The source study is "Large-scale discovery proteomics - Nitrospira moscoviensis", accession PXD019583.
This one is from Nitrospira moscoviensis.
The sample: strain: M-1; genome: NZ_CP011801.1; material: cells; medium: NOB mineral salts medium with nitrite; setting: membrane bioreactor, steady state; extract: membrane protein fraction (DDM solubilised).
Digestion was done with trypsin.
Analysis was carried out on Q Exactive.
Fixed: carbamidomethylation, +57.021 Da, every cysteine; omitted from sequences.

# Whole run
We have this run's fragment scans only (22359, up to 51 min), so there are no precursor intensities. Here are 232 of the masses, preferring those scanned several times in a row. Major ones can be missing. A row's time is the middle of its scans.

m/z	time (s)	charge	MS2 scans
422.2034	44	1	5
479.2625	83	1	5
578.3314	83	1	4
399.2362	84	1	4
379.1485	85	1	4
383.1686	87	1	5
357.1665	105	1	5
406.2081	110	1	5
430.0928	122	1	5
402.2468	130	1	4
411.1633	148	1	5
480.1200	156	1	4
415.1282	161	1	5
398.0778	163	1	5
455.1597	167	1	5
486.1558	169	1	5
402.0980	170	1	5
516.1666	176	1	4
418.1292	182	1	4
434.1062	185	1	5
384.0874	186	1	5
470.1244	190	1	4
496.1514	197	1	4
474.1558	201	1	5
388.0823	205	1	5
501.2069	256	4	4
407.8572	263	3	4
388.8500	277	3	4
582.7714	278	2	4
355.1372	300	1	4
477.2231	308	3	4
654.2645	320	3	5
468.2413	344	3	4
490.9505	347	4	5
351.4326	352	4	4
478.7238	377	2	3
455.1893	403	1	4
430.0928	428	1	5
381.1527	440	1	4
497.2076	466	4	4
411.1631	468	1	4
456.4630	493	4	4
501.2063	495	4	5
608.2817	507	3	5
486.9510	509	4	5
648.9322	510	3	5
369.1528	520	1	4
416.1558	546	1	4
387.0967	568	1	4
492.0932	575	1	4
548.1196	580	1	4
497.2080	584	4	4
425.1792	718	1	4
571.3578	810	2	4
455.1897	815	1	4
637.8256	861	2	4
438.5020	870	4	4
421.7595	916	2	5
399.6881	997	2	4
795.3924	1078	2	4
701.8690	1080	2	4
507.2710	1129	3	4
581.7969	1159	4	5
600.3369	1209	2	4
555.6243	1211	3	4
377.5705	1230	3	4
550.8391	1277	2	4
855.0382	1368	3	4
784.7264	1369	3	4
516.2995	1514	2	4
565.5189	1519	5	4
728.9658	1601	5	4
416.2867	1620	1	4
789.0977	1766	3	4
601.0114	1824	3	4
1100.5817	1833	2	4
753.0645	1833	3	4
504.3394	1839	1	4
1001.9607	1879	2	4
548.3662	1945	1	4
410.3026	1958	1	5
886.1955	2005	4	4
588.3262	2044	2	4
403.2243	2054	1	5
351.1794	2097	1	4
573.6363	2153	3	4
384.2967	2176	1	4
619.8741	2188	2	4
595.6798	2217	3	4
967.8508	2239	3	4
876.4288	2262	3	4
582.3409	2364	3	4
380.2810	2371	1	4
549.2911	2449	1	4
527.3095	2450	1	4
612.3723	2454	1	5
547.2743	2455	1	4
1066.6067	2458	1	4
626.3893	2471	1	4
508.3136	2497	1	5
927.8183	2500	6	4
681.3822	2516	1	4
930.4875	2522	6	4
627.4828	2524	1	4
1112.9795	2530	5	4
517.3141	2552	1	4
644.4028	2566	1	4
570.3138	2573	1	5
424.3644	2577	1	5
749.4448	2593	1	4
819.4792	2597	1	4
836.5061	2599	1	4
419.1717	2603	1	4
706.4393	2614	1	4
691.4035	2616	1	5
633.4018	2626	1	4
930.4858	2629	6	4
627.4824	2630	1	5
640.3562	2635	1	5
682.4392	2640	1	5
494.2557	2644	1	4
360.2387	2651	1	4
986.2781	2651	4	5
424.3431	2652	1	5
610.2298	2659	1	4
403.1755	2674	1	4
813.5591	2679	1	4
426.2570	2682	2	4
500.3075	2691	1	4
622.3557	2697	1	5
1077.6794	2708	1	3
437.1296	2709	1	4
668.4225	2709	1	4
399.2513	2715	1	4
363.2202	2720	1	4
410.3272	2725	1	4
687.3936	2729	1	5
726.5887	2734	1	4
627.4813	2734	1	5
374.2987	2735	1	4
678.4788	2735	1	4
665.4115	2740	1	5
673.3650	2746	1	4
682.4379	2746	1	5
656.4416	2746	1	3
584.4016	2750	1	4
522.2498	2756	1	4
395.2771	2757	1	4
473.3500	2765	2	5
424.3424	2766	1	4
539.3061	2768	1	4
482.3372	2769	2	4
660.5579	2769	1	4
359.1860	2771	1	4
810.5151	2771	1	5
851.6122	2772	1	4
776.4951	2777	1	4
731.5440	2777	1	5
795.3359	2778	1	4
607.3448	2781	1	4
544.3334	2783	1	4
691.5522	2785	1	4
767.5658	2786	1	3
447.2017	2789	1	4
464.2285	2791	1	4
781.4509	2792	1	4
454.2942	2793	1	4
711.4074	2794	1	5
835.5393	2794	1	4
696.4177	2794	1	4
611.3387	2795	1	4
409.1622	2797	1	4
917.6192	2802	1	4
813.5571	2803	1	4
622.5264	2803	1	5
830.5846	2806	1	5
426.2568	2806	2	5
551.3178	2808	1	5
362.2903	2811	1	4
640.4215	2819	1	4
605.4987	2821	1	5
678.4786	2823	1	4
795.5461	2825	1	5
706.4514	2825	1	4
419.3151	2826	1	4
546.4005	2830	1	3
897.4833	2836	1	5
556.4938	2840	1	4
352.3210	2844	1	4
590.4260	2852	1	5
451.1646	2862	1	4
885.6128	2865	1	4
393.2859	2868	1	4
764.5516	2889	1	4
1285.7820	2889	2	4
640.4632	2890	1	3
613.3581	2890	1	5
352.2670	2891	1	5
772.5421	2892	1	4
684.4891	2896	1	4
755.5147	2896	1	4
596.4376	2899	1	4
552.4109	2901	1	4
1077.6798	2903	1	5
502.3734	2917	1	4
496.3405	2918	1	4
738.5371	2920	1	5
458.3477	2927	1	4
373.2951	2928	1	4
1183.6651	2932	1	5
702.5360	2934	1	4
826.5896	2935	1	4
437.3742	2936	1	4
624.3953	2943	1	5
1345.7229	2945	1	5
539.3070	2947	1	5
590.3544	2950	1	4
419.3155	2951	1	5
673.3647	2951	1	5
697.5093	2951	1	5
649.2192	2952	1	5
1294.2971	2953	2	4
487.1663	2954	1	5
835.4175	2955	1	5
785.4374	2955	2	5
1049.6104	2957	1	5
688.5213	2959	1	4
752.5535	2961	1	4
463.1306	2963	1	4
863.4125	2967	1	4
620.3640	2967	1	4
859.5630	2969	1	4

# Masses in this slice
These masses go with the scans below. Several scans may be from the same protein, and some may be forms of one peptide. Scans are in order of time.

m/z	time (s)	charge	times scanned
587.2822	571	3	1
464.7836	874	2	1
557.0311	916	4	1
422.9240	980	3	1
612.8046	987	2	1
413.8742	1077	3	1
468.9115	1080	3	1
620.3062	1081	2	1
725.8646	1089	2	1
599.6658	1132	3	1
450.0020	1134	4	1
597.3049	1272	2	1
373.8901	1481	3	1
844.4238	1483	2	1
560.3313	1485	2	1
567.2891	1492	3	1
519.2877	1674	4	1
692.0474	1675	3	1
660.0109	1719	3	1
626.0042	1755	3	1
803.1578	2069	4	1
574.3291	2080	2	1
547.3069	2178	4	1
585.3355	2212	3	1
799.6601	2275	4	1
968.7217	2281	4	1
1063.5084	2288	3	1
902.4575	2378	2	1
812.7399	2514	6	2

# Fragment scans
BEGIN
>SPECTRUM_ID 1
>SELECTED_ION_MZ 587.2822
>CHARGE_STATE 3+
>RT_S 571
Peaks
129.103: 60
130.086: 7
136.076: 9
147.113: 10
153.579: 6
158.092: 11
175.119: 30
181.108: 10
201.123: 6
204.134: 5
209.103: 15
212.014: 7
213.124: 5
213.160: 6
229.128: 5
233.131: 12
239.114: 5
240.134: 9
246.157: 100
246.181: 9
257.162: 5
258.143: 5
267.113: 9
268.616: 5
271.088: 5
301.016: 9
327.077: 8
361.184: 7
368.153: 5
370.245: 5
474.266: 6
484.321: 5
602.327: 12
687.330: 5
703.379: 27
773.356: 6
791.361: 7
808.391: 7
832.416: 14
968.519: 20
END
First choice: KEEM[Oxidation]GVTHETQLDAR (0.99)
Protein: Pyruvate, phosphate dikinase (ppdK, A0A0K2GF53)
Peaks accounted for:
mz,ion
158.092,y(1)-NH3
175.119,y(1)
201.123,internal VT
229.128,y(2)-NH3
239.114,internal TH
240.134,b(2)-H2O
246.157,y(2)
258.143,b(2)
361.184,y(3)
474.266,y(4)
602.327,y(5)
687.330,y(12)++
703.379,y(6)
773.356,b(7)-H2O
791.361,b(7)
832.416,y(7)

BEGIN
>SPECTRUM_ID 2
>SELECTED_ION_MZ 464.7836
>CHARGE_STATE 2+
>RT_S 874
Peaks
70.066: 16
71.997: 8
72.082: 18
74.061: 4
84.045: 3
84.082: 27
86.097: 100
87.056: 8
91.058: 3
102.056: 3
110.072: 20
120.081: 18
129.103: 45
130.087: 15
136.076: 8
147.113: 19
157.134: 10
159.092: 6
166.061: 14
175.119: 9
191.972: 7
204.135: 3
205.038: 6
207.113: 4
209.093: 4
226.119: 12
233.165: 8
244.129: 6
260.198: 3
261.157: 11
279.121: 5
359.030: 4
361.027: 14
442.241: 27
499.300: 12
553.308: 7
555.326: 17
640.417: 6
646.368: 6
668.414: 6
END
First choice: RGLDILNK (0.95)
Protein: TRAM domain-containing protein (NITMOv2_3471, A0A0K2GFY0)
Peaks accounted for:
mz,ion
84.082,immonium K-NH3
86.097,immonium L/I
87.056,immonium N
129.103,y(1)-H2O
130.087,y(1)-NH3
147.113,y(1)
244.129,y(2)-NH3
261.157,y(2)
442.241,b(4)
555.326,b(5)
640.417,a(6)
668.414,b(6)

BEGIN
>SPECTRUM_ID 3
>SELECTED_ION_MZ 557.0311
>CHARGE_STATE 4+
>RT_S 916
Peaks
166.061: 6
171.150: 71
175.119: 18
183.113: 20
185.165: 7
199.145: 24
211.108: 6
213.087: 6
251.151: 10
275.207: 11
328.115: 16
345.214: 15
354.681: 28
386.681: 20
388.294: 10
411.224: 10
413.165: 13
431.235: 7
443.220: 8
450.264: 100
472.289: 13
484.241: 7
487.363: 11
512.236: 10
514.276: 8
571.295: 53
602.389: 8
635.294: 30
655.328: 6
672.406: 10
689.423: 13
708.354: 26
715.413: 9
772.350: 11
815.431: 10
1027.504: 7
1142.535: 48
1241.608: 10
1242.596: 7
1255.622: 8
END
First choice: VVLVREETSPDDIHGM[Oxidation]NAAR (0.90)
Protein: Pyruvate, phosphate dikinase (ppdK, A0A0K2GF53)
Peaks accounted for:
mz,ion
171.150,a(2)
175.119,y(1)
199.145,b(2)
328.115,internal PDD
354.681,y(7)-CH4SO++
386.681,y(7)++
411.224,y(8)-CH4SO++
431.235,y(4)
443.220,y(8)++
514.276,y(5)-CH4SO
571.295,y(6)-CH4SO
635.294,y(6)
708.354,y(7)-CH4SO
772.350,y(7)

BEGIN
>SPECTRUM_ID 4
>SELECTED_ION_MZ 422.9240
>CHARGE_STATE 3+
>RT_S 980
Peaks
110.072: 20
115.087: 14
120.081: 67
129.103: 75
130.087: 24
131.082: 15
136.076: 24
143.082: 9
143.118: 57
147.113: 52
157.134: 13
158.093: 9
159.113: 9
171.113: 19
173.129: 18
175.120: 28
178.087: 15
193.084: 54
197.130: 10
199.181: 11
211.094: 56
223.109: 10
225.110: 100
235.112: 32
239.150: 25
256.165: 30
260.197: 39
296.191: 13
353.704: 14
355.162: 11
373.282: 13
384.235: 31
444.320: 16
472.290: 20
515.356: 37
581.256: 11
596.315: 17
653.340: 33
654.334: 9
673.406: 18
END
First choice: VRQPDGVAAIIK (0.99)
Protein: 3-dehydroquinate synthase (aroB, A0A0K2G9M9)
Peaks accounted for:
mz,ion
129.103,y(1)-H2O
130.087,y(1)-NH3
147.113,y(1)
239.150,b(2)-NH3
256.165,internal AAI
260.197,y(2)
373.282,y(3)
384.235,b(3)
444.320,y(4)
515.356,y(5)
596.315,b(5)
653.340,b(6)

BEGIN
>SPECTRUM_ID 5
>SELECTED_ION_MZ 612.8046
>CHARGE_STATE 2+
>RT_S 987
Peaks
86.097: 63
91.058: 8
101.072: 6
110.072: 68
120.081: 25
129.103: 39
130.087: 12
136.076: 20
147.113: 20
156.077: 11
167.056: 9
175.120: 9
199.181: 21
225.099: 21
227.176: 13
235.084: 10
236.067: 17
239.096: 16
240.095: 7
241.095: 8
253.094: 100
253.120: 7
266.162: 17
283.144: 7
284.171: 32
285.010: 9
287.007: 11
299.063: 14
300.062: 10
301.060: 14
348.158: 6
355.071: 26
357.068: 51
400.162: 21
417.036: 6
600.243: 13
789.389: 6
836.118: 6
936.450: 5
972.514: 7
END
First choice: DHFEAILDHK (0.99)
Protein: Pyruvate, phosphate dikinase (ppdK, A0A0K2GF53)
Peaks accounted for:
mz,ion
86.097,immonium L/I
110.072,immonium H
120.081,immonium F
129.103,y(1)-H2O
130.087,y(1)-NH3
147.113,y(1)
199.181,internal IL-CO
225.099,a(2)
227.176,internal IL
235.084,b(2)-H2O
253.094,b(2)
266.162,y(2)-H2O
284.171,y(2)
348.158,b(6)-H2O++
400.162,b(3)
600.243,b(5)
972.514,y(8)

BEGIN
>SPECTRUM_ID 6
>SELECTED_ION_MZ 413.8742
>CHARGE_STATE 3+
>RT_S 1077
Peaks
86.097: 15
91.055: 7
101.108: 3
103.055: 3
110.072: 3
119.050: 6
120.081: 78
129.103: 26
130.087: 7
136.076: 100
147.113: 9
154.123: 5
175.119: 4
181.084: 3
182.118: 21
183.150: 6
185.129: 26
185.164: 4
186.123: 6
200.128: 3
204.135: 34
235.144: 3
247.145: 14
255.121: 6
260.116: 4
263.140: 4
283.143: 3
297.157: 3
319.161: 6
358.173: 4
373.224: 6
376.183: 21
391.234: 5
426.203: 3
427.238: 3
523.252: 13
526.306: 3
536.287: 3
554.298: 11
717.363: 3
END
First choice: KYVYYFGDGK (0.99)
Protein: Pyruvate, phosphate dikinase (ppdK, A0A0K2GF53)
Peaks accounted for:
mz,ion
101.108,a(1)
120.081,immonium F
129.103,y(1)-H2O
130.087,y(1)-NH3
136.076,immonium Y
147.113,y(1)
186.123,y(2)-H2O
204.135,y(2)
235.144,internal YV-CO
263.140,internal YV
319.161,y(3)
358.173,y(4)-H2O
373.224,b(3)-H2O
376.183,y(4)
391.234,b(3)
426.203,internal YVY
523.252,y(5)
526.306,a(4)
536.287,b(4)-H2O
554.298,b(4)
717.363,b(5)

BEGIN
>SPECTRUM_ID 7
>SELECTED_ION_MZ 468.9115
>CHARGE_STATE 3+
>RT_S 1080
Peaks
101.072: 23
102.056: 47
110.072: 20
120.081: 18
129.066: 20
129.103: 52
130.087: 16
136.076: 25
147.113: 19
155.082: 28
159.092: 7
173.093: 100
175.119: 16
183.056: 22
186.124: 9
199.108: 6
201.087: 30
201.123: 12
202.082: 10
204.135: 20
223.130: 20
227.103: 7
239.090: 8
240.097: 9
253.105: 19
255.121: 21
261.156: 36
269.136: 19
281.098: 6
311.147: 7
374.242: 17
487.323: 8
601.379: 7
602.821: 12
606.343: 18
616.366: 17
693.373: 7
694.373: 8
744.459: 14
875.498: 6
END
First choice: AEGASNMKELLGGK (0.99)
Protein: Pyruvate, phosphate dikinase (ppdK, A0A0K2GF53)
Peaks accounted for:
mz,ion
102.056,immonium E
129.103,y(1)-H2O
130.087,y(1)-NH3
147.113,y(1)
173.093,a(2)
186.124,y(2)-H2O
201.087,b(2)
204.135,y(2)
240.097,b(3)-H2O
261.156,y(3)
374.242,y(4)
487.323,y(5)
602.821,y(12)++
616.366,y(6)
744.459,y(7)
875.498,y(8)

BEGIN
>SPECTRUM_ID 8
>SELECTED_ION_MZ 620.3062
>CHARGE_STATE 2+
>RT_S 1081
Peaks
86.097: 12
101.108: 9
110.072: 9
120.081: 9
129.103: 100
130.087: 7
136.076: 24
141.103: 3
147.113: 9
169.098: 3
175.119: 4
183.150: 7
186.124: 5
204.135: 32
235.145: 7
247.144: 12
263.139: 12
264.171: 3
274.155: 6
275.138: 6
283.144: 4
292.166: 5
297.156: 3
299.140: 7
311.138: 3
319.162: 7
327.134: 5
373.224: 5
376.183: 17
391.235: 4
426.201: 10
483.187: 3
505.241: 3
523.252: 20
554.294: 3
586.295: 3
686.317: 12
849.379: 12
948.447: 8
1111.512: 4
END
The same neutral mass as scan 6, at another charge and at about the same time. Recurring here: that scan's b(3), b(4), y(1), y(2), y(3), y(4) and y(5).
First choice: KYVYYFGDGK (0.99)
Protein: Pyruvate, phosphate dikinase (ppdK, A0A0K2GF53)
Peaks accounted for:
mz,ion
101.108,a(1)
120.081,immonium F
129.103,y(1)-H2O
130.087,y(1)-NH3
136.076,immonium Y
147.113,y(1)
186.124,y(2)-H2O
204.135,y(2)
235.145,internal YV-CO
263.139,internal YV
264.171,a(2)
274.155,b(2)-H2O
275.138,b(2)-NH3
283.144,internal YF-CO
292.166,b(2)
299.140,internal YY-CO
311.138,internal YF
319.162,y(3)
327.134,internal YY
373.224,b(3)-H2O
376.183,y(4)
391.235,b(3)
426.201,internal YVY
483.187,internal YFGD
505.241,y(5)-H2O
523.252,y(5)
554.294,b(4)
686.317,y(6)
849.379,y(7)
948.447,y(8)
1111.512,y(9)

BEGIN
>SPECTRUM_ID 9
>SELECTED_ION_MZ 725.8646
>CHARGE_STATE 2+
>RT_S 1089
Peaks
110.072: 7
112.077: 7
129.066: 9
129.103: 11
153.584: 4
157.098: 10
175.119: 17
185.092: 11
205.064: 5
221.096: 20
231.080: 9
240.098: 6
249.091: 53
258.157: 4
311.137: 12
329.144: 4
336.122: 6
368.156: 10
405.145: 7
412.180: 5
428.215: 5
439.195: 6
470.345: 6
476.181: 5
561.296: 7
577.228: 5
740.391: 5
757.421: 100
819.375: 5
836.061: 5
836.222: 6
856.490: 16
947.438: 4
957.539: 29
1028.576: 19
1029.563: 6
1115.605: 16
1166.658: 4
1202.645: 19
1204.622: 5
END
First choice: M[Oxidation]TSSATVPVSLGER (0.99)
Protein: 3-dehydroquinate synthase (aroB, A0A0K2G9M9)
Peaks accounted for:
mz,ion
175.119,y(1)
185.092,b(2)-CH4SO
221.096,a(2)
231.080,b(2)-H2O
249.091,b(2)
336.122,b(3)
405.145,b(4)-H2O
476.181,b(5)-H2O
561.296,y(5)
577.228,b(6)-H2O
740.391,y(7)-NH3
757.421,y(7)
856.490,y(8)
957.539,y(9)
1028.576,y(10)
1115.605,y(11)
1202.645,y(12)

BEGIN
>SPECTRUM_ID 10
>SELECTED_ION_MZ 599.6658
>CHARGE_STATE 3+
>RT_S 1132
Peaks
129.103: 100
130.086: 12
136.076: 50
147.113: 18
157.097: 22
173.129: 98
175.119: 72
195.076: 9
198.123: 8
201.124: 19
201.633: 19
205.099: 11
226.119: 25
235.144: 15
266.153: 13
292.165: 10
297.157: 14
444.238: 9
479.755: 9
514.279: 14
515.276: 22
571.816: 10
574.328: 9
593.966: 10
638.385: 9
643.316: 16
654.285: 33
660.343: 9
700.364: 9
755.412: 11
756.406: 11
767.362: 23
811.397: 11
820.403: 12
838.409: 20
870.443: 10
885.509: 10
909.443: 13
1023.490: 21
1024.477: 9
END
First choice: TVPQAYKELEVTYKK (0.90)
Protein: Pyruvate, phosphate dikinase (ppdK, A0A0K2GF53)
Peaks accounted for:
mz,ion
129.103,y(1)-H2O
130.086,y(1)-NH3
136.076,immonium Y
147.113,y(1)
173.129,a(2)
201.124,b(2)
297.157,internal PQA
638.385,y(5)
643.316,b(6)-NH3
660.343,b(6)

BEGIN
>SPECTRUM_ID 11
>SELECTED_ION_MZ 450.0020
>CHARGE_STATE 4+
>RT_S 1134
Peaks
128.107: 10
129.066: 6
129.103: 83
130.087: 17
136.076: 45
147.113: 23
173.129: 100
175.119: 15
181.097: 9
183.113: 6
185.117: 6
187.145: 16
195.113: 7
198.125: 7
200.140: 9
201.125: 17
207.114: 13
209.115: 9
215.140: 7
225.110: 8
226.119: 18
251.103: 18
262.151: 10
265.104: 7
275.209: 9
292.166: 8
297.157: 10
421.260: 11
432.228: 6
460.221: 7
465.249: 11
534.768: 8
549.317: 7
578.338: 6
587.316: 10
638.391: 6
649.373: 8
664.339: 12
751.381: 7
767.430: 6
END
Same neutral mass as scan 10, in a different charge state and at about the same time. Shared peaks include scan 10's b(2), y(1) and y(5).
First choice: TVPQAYKELEVTYKK (0.90)
Protein: Pyruvate, phosphate dikinase (ppdK, A0A0K2GF53)
Peaks accounted for:
mz,ion
129.103,y(1)-H2O
130.087,y(1)-NH3
136.076,immonium Y
147.113,y(1)
173.129,a(2)
183.113,b(2)-H2O
201.125,b(2)
275.209,y(2)
297.157,internal PQA
460.221,internal PQAY
638.391,y(5)
767.430,y(6)

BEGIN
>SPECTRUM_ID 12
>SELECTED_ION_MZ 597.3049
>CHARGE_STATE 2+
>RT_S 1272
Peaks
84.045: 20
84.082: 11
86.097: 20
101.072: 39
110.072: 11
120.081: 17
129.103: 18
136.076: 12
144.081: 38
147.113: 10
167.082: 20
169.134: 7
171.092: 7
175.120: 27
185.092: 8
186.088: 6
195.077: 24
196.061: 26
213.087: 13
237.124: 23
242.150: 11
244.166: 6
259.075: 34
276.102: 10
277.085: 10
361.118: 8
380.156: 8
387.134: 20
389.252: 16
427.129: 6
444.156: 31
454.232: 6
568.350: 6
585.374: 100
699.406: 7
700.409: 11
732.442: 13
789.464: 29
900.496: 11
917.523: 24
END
First choice: EM[Oxidation]QGFPVTIR (0.99)
Protein: Pyruvate, phosphate dikinase (ppdK, A0A0K2GF53)
Peaks accounted for:
mz,ion
84.045,immonium E-H2O
86.097,immonium L/I
101.072,immonium Q
120.081,immonium F
175.120,y(1)
186.088,internal QG
213.087,b(2)-CH4SO
259.075,b(2)-H2O
276.102,internal M[Oxidation]Q
277.085,b(2)
387.134,b(3)-H2O
389.252,y(3)
444.156,b(4)-H2O
568.350,y(5)-NH3
585.374,y(5)
732.442,y(6)
789.464,y(7)
900.496,y(8)-NH3
917.523,y(8)

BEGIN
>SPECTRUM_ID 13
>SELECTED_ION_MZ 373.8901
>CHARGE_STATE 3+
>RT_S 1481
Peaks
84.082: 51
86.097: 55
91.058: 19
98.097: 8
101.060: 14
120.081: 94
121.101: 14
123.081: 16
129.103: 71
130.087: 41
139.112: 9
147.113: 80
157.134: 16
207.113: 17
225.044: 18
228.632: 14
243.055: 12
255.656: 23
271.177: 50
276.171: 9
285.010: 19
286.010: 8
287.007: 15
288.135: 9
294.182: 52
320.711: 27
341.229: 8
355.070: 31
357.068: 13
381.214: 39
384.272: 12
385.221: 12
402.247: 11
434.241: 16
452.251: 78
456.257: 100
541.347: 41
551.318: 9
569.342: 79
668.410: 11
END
First choice: ALRDLVASFK (0.99)
Protein: Pyruvate, phosphate dikinase (ppdK, A0A0K2GF53)
Peaks accounted for:
mz,ion
84.082,immonium K-NH3
86.097,immonium L/I
120.081,immonium F
129.103,y(1)-H2O
130.087,y(1)-NH3
147.113,y(1)
157.134,a(2)
228.632,b(4)++
276.171,b(5)-H2O++
294.182,y(2)
341.229,b(3)
381.214,y(3)
385.221,internal LRD
434.241,y(4)-H2O
452.251,y(4)
456.257,b(4)
541.347,a(5)
551.318,y(5)
569.342,b(5)
668.410,b(6)

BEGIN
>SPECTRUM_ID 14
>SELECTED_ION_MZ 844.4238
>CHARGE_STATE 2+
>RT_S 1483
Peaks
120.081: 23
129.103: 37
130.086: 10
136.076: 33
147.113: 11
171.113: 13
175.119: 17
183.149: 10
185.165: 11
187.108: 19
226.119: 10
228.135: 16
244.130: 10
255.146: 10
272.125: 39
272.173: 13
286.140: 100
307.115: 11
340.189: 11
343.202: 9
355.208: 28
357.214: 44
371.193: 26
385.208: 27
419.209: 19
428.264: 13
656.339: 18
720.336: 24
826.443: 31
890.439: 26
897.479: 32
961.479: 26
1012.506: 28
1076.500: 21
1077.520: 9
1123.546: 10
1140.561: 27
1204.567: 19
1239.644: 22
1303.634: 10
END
First choice: IGDVVQDAGLSVDM[Oxidation]PR (0.99)
Protein: 3-dehydroquinate synthase (aroB, A0A0K2G9M9)
Peaks accounted for:
mz,ion
171.113,b(2)
175.119,y(1)
255.146,y(2)-NH3
272.125,internal GDV
272.173,y(2)
286.140,b(3)
355.208,y(3)-CH4SO
357.214,a(4)
371.193,internal GDVV
385.208,b(4)
419.209,y(3)
656.339,y(6)-CH4SO
720.336,y(6)
826.443,y(8)-CH4SO
890.439,y(8)
897.479,y(9)-CH4SO
961.479,y(9)
1012.506,y(10)-CH4SO
1076.500,y(10)
1140.561,y(11)-CH4SO
1204.567,y(11)
1303.634,y(12)

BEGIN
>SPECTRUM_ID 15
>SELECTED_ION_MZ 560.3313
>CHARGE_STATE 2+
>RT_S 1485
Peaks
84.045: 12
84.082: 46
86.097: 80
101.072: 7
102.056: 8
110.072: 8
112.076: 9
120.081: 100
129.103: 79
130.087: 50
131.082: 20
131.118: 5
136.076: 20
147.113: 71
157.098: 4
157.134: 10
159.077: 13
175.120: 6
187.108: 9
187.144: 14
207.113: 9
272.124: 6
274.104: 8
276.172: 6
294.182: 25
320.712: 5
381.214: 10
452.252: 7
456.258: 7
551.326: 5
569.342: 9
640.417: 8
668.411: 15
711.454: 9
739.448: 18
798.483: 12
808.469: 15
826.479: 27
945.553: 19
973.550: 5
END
Same neutral mass as scan 13, in a different charge state and at about the same time. The peaks in common include that scan's b(4), b(5), b(6), y(1), y(2), y(3) and y(4).
First choice: ALRDLVASFK (0.99)
Protein: Pyruvate, phosphate dikinase (ppdK, A0A0K2GF53)
Peaks accounted for:
mz,ion
84.082,immonium K-NH3
86.097,immonium L/I
120.081,immonium F
129.103,y(1)-H2O
130.087,y(1)-NH3
131.082,internal AS-CO
147.113,y(1)
157.134,a(2)
159.077,internal AS
276.172,b(5)-H2O++
294.182,y(2)
381.214,y(3)
452.252,y(4)
456.258,b(4)
569.342,b(5)
640.417,a(6)
668.411,b(6)
711.454,a(7)
739.448,b(7)
798.483,a(8)
808.469,b(8)-H2O
826.479,b(8)
945.553,a(9)
973.550,b(9)

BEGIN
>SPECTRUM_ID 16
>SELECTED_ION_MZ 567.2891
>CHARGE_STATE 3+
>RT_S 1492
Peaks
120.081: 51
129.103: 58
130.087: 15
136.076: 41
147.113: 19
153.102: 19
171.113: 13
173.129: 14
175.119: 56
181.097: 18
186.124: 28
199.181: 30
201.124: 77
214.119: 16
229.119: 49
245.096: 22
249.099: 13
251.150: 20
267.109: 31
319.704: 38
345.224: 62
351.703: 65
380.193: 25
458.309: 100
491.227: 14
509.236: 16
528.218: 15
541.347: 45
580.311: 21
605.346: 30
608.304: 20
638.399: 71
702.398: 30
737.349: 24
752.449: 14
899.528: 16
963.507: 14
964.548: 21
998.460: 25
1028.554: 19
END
First choice: VEELHEFNPM[Oxidation]LGLR (0.99)
Protein: Pyruvate, phosphate dikinase (ppdK, A0A0K2GF53)
Peaks accounted for:
mz,ion
120.081,immonium F
171.113,internal LG
175.119,y(1)
201.124,a(2)
229.119,b(2)
245.096,internal PM[Oxidation]
249.099,internal HE-H2O
251.150,internal LH
267.109,internal HE
319.704,y(6)-CH4SO++
345.224,y(3)
351.703,y(6)++
380.193,internal ELH
458.309,y(4)
509.236,internal EELH
528.218,internal HEFN
541.347,y(5)-CH4SO
580.311,a(5)
605.346,y(5)
608.304,b(5)
638.399,y(6)-CH4SO
702.398,y(6)
737.349,b(6)
963.507,y(8)
998.460,b(8)
1028.554,y(9)-CH4SO

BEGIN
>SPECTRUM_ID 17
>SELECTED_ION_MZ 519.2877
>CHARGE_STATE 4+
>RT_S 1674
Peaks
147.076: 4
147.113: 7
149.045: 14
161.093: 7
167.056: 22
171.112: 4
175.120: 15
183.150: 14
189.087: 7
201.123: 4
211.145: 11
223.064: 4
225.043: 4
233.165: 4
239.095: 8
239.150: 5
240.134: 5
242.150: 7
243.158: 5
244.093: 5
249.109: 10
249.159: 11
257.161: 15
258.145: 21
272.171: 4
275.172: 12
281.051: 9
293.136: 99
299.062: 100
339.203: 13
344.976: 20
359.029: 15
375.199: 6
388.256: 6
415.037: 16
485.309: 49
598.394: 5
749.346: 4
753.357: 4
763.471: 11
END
First choice: TSEEREKFLDQLLPLQK (0.90)
Protein: Pyruvate, phosphate dikinase (ppdK, A0A0K2GF53)
Peaks accounted for:
mz,ion
147.113,y(1)
161.093,a(2)
189.087,b(2)
243.158,y(4)++
257.161,y(2)-H2O
258.145,y(2)-NH3
275.172,y(2)
293.136,b(5)-H2O++
339.203,internal PLQ
388.256,y(3)
485.309,y(4)
598.394,y(5)

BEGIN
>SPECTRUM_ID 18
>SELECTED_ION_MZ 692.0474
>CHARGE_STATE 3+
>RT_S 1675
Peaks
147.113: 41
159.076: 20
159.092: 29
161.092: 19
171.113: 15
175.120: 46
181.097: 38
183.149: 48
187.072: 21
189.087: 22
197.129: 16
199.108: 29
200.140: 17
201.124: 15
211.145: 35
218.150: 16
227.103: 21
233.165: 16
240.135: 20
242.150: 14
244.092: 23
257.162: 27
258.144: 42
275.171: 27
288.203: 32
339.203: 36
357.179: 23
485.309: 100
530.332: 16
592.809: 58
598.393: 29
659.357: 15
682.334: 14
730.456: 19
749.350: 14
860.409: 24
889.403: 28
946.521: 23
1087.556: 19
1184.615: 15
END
The same neutral mass as scan 17, at another charge and at about the same time. Shared peaks include scan 17's b(2), y(1), y(2), y(4) and y(5).
First choice: TSEEREKFLDQLLPLQK (0.90)
Protein: Pyruvate, phosphate dikinase (ppdK, A0A0K2GF53)
Peaks accounted for:
mz,ion
147.113,y(1)
161.092,a(2)
189.087,b(2)
257.162,y(2)-H2O
258.144,y(2)-NH3
275.171,y(2)
339.203,internal PLQ
357.179,internal LDQ
485.309,y(4)
598.393,y(5)
682.334,b(11)++
860.409,b(7)

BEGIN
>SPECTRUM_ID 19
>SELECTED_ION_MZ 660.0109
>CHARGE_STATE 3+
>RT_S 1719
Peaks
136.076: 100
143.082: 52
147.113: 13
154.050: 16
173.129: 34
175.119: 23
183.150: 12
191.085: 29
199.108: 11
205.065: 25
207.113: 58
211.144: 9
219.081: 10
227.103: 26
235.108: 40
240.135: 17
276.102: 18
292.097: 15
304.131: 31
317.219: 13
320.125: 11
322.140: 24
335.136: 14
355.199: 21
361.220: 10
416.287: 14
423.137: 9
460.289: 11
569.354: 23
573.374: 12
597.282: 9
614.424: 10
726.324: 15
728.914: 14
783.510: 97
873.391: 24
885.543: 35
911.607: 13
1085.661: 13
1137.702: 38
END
First choice: SMGM[Oxidation]VFGDPEKPLLVSVR (0.95) / SM[Oxidation]GMVFGDPEKPLLVSVR (0.05)
Protein: Pyruvate, phosphate dikinase (ppdK, A0A0K2GF53)
Peaks accounted for under the best match:
mz,ion
175.119,y(1)
191.085,a(2)
219.081,b(2)
276.102,b(3)
304.131,internal GM[Oxidation]V
320.125,internal FGD
355.199,internal PEK
361.220,y(3)
423.137,b(4)
460.289,y(4)
569.354,y(10)++
573.374,y(5)
728.914,y(13)++
783.510,y(7)
911.607,y(8)
1137.702,y(10)
Further peaks fit a co-eluting peptide: YASLGDVVVVAVK/2 at m/z 660.38, with y(1) 147.113, b(2) 235.108, y(3) 317.219, b(3) 322.140, y(4) 416.287, y(6) 614.424, y(9) 885.543, y(11) 1085.661

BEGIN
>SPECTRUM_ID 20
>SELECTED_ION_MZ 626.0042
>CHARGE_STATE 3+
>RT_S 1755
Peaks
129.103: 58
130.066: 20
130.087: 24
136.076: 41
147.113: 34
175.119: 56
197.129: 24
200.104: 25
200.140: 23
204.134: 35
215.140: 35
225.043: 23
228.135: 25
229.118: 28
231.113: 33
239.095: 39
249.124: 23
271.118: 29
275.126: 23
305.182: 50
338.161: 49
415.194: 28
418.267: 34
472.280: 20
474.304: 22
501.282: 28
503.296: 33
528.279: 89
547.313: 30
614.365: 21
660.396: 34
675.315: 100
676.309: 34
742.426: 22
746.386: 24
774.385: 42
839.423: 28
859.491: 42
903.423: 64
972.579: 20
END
First choice: REELM[Oxidation]VEIAQLELTGK via the M+1 peak (0.99)
Protein: Pyruvate, phosphate dikinase (ppdK, A0A0K2GF53)
Peaks accounted for:
mz,ion
129.103,y(1)-H2O
130.087,y(1)-NH3
147.113,y(1)
197.129,internal LT-H2O
200.104,internal AQ
204.134,y(2)
215.140,internal LT
229.118,internal VE
305.182,y(3)
338.161,b(5)++
415.194,b(3)
418.267,y(4)
528.279,b(4)
547.313,y(5)
660.396,y(6)
675.315,b(5)
746.386,a(6)
774.385,b(6)
839.423,b(7)-CH4SO
859.491,y(8)
903.423,b(7)
972.579,y(9)

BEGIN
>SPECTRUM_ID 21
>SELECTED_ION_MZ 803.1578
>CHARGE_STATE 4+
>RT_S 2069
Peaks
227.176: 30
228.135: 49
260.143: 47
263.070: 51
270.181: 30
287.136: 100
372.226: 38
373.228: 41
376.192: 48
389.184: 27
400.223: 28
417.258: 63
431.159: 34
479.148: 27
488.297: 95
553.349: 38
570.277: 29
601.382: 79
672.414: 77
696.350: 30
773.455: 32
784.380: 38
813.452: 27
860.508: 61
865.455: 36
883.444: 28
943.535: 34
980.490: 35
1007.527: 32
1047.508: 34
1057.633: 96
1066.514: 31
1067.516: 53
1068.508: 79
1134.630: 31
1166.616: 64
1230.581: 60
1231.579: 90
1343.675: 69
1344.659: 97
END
First choice: TANIM[Oxidation]DTDPFAVLDREGVGALM[Oxidation]STAIAGGRK (0.90)
Protein: Pyruvate, phosphate dikinase (ppdK, A0A0K2GF53)
Peaks accounted for:
mz,ion
228.135,internal VGA
287.136,b(3)
372.226,a(4)
389.184,internal GALM[Oxidation]
400.223,b(4)
417.258,y(4)
479.148,internal M[Oxidation]DTD
488.297,y(5)
601.382,y(6)
672.414,y(7)
773.455,y(8)
860.508,y(9)
943.535,y(10)-CH4SO
1007.527,y(10)
1134.630,y(23)-CH4SO++
1166.616,y(23)++

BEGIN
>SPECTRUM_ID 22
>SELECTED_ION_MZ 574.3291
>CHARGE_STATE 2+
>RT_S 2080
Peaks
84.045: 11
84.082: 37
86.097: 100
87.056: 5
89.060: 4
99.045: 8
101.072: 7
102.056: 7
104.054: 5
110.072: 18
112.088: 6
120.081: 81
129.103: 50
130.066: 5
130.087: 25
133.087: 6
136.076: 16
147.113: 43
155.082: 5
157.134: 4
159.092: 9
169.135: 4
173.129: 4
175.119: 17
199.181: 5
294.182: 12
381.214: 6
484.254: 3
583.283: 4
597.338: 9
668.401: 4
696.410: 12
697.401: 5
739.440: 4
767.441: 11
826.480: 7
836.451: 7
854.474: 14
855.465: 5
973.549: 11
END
Against scan 13, this peptide measures about 28.00 Da heavier. Shared peaks include that scan's y(1), y(2) and y(3). Moved by the same mass: that scan's b(4) to 484.254, b(5) to 597.338, b(6) to 696.410.
First choice: [Formyl]-ALRDLVASFK (0.65)
Protein: Pyruvate, phosphate dikinase (ppdK, A0A0K2GF53), if the peptide is right
Peaks accounted for:
mz,ion
84.082,immonium K-NH3
86.097,immonium L/I
112.088,immonium R-NH3
120.081,immonium F
129.103,y(1)-H2O
130.087,y(1)-NH3
147.113,y(1)
294.182,y(2)
381.214,y(3)
484.254,b(4)
597.338,b(5)
696.410,b(6)
767.441,b(7)
826.480,a(8)
854.474,b(8)

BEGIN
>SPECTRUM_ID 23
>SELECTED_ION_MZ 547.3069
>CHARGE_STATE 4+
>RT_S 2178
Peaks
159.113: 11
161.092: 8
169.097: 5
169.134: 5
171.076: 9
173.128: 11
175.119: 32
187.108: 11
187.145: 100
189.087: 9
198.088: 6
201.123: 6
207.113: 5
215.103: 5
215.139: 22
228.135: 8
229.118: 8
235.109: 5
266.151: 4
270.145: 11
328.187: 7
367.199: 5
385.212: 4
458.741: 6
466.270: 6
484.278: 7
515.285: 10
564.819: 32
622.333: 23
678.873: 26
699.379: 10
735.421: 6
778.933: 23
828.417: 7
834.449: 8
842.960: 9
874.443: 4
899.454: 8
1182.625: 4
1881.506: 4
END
First choice: TLTSVQSILDVLATHRFER (0.99)
Protein: 3-dehydroquinate synthase (aroB, A0A0K2G9M9)
Peaks accounted for:
mz,ion
159.113,internal SV-CO
161.092,internal TS-CO
169.097,internal SV-H2O
171.076,internal TS-H2O
173.128,internal SI-CO
175.119,y(1)
187.108,internal SV
187.145,a(2)
189.087,internal TS
201.123,internal SI
215.103,internal DV
215.139,b(2)
228.135,internal VQ
229.118,internal LD
328.187,internal LDV
385.212,b(4)-H2O
458.741,y(7)++
484.278,b(5)-H2O
515.285,y(8)++
564.819,y(9)++
622.333,y(10)++
678.873,y(11)++
735.421,y(12)++
778.933,y(13)++
828.417,y(6)-NH3
834.449,y(14)-NH3++
842.960,y(14)++
899.454,y(7)-NH3

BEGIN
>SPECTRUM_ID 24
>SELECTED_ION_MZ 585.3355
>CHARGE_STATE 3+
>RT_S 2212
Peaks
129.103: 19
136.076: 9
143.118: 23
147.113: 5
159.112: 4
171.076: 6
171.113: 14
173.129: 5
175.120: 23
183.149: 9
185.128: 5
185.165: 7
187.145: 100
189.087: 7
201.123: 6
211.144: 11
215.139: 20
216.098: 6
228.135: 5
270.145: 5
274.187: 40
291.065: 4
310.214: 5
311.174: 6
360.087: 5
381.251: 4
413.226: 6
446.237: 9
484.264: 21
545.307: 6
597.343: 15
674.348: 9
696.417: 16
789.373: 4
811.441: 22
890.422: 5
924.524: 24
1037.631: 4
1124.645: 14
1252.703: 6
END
First choice: TLTSVQSILDVLATHR (0.99)
Protein: 3-dehydroquinate synthase (aroB, A0A0K2G9M9)
Peaks accounted for:
mz,ion
171.076,internal TS-H2O
173.129,internal SI-CO
175.120,y(1)
185.128,internal LA
187.145,a(2)
189.087,internal TS
201.123,internal SI
215.139,b(2)
216.098,internal QS
228.135,internal VQ
413.226,y(3)
484.264,y(4)
597.343,y(5)
696.417,y(6)
811.441,y(7)
924.524,y(8)
1124.645,y(10)
1252.703,y(11)

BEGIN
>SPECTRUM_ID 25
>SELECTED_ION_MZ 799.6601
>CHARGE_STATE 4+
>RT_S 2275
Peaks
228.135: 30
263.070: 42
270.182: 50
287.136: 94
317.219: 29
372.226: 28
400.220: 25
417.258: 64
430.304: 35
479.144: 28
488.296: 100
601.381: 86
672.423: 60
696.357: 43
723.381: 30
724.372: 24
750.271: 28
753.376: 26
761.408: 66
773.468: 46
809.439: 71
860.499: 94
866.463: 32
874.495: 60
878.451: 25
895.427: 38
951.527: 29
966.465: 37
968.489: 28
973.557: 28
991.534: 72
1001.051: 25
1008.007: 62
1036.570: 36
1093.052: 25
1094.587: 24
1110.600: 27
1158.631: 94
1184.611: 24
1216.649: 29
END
First choice: TANIM[Oxidation]DTDPFAVLDREGVGALMSTAIAGGRK via the M+2 peak (0.90)
Protein: Pyruvate, phosphate dikinase (ppdK, A0A0K2GF53)
Peaks accounted for:
mz,ion
228.135,internal NI
263.070,internal M[Oxidation]D
287.136,b(3)
372.226,a(4)
400.220,b(4)
417.258,y(4)
479.144,internal M[Oxidation]DTD
488.296,y(5)
601.381,y(6)
672.423,y(7)
773.468,y(8)
860.499,y(9)
951.527,y(19)++
991.534,y(10)
1001.051,y(20)++
1036.570,y(21)++
1158.631,y(23)++

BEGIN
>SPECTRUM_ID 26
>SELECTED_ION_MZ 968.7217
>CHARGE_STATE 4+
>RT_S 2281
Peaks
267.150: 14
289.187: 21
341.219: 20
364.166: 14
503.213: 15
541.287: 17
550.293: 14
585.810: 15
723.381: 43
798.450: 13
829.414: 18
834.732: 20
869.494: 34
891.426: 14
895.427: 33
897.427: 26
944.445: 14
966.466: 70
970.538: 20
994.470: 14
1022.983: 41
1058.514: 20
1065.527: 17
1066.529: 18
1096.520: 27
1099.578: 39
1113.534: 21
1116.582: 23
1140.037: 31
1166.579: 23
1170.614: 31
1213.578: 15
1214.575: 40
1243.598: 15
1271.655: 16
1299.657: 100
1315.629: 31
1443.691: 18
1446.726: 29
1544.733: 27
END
First choice: AAVTADRIATEAEFFSFGTNDLTQTTFGFSRDDAAK (0.99)
Protein: Pyruvate, phosphate dikinase (ppdK, A0A0K2GF53)
Peaks accounted for:
mz,ion
289.187,y(3)
541.287,b(11)-H2O++
550.293,b(11)++
585.810,b(12)++
798.450,b(8)
829.414,y(15)++
869.494,b(9)
891.426,y(8)-H2O
966.466,y(9)
970.538,b(10)
994.470,y(18)++
1022.983,y(19)++
1096.520,y(20)++
1099.578,b(11)
1113.534,y(10)
1140.037,y(21)++
1170.614,b(12)
1213.578,y(22)++
1214.575,y(11)
1271.655,a(13)
1299.657,b(13)
1315.629,y(12)
1443.691,y(13)
1446.726,b(14)
1544.733,y(14)

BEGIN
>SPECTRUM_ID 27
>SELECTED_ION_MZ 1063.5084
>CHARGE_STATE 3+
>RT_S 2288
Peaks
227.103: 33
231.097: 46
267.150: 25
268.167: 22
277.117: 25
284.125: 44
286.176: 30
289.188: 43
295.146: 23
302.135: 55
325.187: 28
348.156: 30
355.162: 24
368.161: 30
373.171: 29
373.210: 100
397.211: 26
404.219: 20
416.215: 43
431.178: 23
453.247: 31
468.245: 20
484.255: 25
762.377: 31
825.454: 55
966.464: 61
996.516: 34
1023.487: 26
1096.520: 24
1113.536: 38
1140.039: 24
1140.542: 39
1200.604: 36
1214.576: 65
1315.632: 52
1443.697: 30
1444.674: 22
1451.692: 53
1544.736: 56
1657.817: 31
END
First choice: IATEAEFFSFGTNDLTQTTFGFSRDDAAK via the M+1 peak (0.90)
Protein: Pyruvate, phosphate dikinase (ppdK, A0A0K2GF53)
Peaks accounted for:
mz,ion
231.097,internal TE
267.150,internal FF-CO
268.167,b(3)-H2O
277.117,internal EF
284.125,internal ATE-H2O
286.176,b(3)
289.188,y(3)
295.146,internal FF
302.135,internal ATE
348.156,internal AEF
373.171,y(7)-NH3++
397.211,b(4)-H2O
404.219,y(4)
431.178,internal TEAE
468.245,b(5)-H2O
762.377,b(7)
966.464,y(9)
1096.520,y(20)++
1113.536,y(10)
1140.039,y(21)++
1140.542,y(21)++ iso1
1214.576,y(11)
1315.632,y(12)
1443.697,y(13)
1544.736,y(14)
1657.817,y(15)

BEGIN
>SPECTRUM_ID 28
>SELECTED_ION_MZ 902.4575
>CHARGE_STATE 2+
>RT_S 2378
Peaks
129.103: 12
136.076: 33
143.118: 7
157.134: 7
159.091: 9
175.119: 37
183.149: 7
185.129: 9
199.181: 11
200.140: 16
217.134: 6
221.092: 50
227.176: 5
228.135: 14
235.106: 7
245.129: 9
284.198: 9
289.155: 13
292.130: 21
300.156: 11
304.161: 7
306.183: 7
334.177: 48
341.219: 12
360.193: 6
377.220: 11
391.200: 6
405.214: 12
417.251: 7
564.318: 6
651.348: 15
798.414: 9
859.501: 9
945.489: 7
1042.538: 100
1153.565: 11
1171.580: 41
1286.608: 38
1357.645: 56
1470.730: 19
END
First choice: YGIIADEPFFSFLER (0.99)
Protein: 3-dehydroquinate synthase (aroB, A0A0K2G9M9)
Peaks accounted for:
mz,ion
136.076,immonium Y
157.134,internal IA-CO
175.119,y(1)
185.129,internal IA
199.181,internal II-CO
217.134,internal PF-CO
221.092,b(2)
227.176,internal II
235.106,internal FS
245.129,internal PF
284.198,internal GII
300.156,internal IAD
304.161,y(2)
306.183,a(3)
334.177,b(3)
417.251,y(3)
564.318,y(4)
651.348,y(5)
798.414,y(6)
945.489,y(7)
1042.538,y(8)
1153.565,b(10)
1171.580,y(9)
1286.608,y(10)
1357.645,y(11)
1470.730,y(12)

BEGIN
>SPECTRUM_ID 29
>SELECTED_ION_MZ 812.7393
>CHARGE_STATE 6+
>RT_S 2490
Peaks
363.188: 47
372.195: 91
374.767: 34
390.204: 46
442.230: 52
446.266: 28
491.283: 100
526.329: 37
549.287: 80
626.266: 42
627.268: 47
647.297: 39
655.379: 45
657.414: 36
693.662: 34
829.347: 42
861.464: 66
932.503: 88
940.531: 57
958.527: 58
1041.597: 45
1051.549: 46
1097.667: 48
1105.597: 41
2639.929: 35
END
First choice: unassigned

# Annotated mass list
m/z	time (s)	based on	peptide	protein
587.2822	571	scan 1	KEEM[Oxidation]GVTHETQLDAR	ppdK
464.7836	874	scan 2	RGLDILNK	TRAM domain-containing protein (A0A0K2GFY0)
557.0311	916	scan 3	VVLVREETSPDDIHGM[Oxidation]NAAR	ppdK
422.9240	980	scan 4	VRQPDGVAAIIK	aroB
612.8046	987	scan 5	DHFEAILDHK	ppdK
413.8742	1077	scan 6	KYVYYFGDGK	ppdK
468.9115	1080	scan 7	AEGASNMKELLGGK	ppdK
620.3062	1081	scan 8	KYVYYFGDGK	ppdK
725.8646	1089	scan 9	M[Oxidation]TSSATVPVSLGER	aroB
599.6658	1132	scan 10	TVPQAYKELEVTYKK	ppdK
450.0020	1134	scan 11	TVPQAYKELEVTYKK	ppdK
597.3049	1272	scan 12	EM[Oxidation]QGFPVTIR	ppdK
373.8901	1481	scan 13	ALRDLVASFK	ppdK
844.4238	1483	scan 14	IGDVVQDAGLSVDM[Oxidation]PR	aroB
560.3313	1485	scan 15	ALRDLVASFK	ppdK
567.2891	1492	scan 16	VEELHEFNPM[Oxidation]LGLR	ppdK
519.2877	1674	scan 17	TSEEREKFLDQLLPLQK	ppdK
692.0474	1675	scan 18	TSEEREKFLDQLLPLQK	ppdK
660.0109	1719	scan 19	SMGM[Oxidation]VFGDPEKPLLVSVR (site uncertain)	ppdK
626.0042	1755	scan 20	REELM[Oxidation]VEIAQLELTGK via the M+1 peak	ppdK
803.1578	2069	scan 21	TANIM[Oxidation]DTDPFAVLDREGVGALM[Oxidation]STAIAGGRK	ppdK
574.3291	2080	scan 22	[Formyl]-ALRDLVASFK (uncertain)	ppdK, if the peptide is right
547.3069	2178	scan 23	TLTSVQSILDVLATHRFER	aroB
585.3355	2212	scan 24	TLTSVQSILDVLATHR	aroB
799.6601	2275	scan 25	TANIM[Oxidation]DTDPFAVLDREGVGALMSTAIAGGRK via the M+2 peak	ppdK
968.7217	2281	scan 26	AAVTADRIATEAEFFSFGTNDLTQTTFGFSRDDAAK	ppdK
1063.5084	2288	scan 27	IATEAEFFSFGTNDLTQTTFGFSRDDAAK via the M+1 peak	ppdK
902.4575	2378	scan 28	YGIIADEPFFSFLER	aroB
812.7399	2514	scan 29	no label	-

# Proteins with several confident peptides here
- Scans 1, 3, 5, 6, 7, 8, 10, 11, 12, 13, 15, 16, 17, 18, 19, 20, 21, 25, 26 and 27: 15 peptides of Pyruvate, phosphate dikinase (ppdK, A0A0K2GF53). These scans cover residues 4-27, 80-97, 155-189, 301-315, 428-447, 601-617, 626-635, 648-663, 678-691, 774-809 and 816-846 of its 935 residues. Scan 22 may belong here too.
- Scans 4, 9, 14, 23, 24 and 28: 6 peptides of 3-dehydroquinate synthase (aroB, A0A0K2G9M9). These scans cover residues 1-14, 81-99, 192-206, 213-224 and 297-312 of its 376 residues.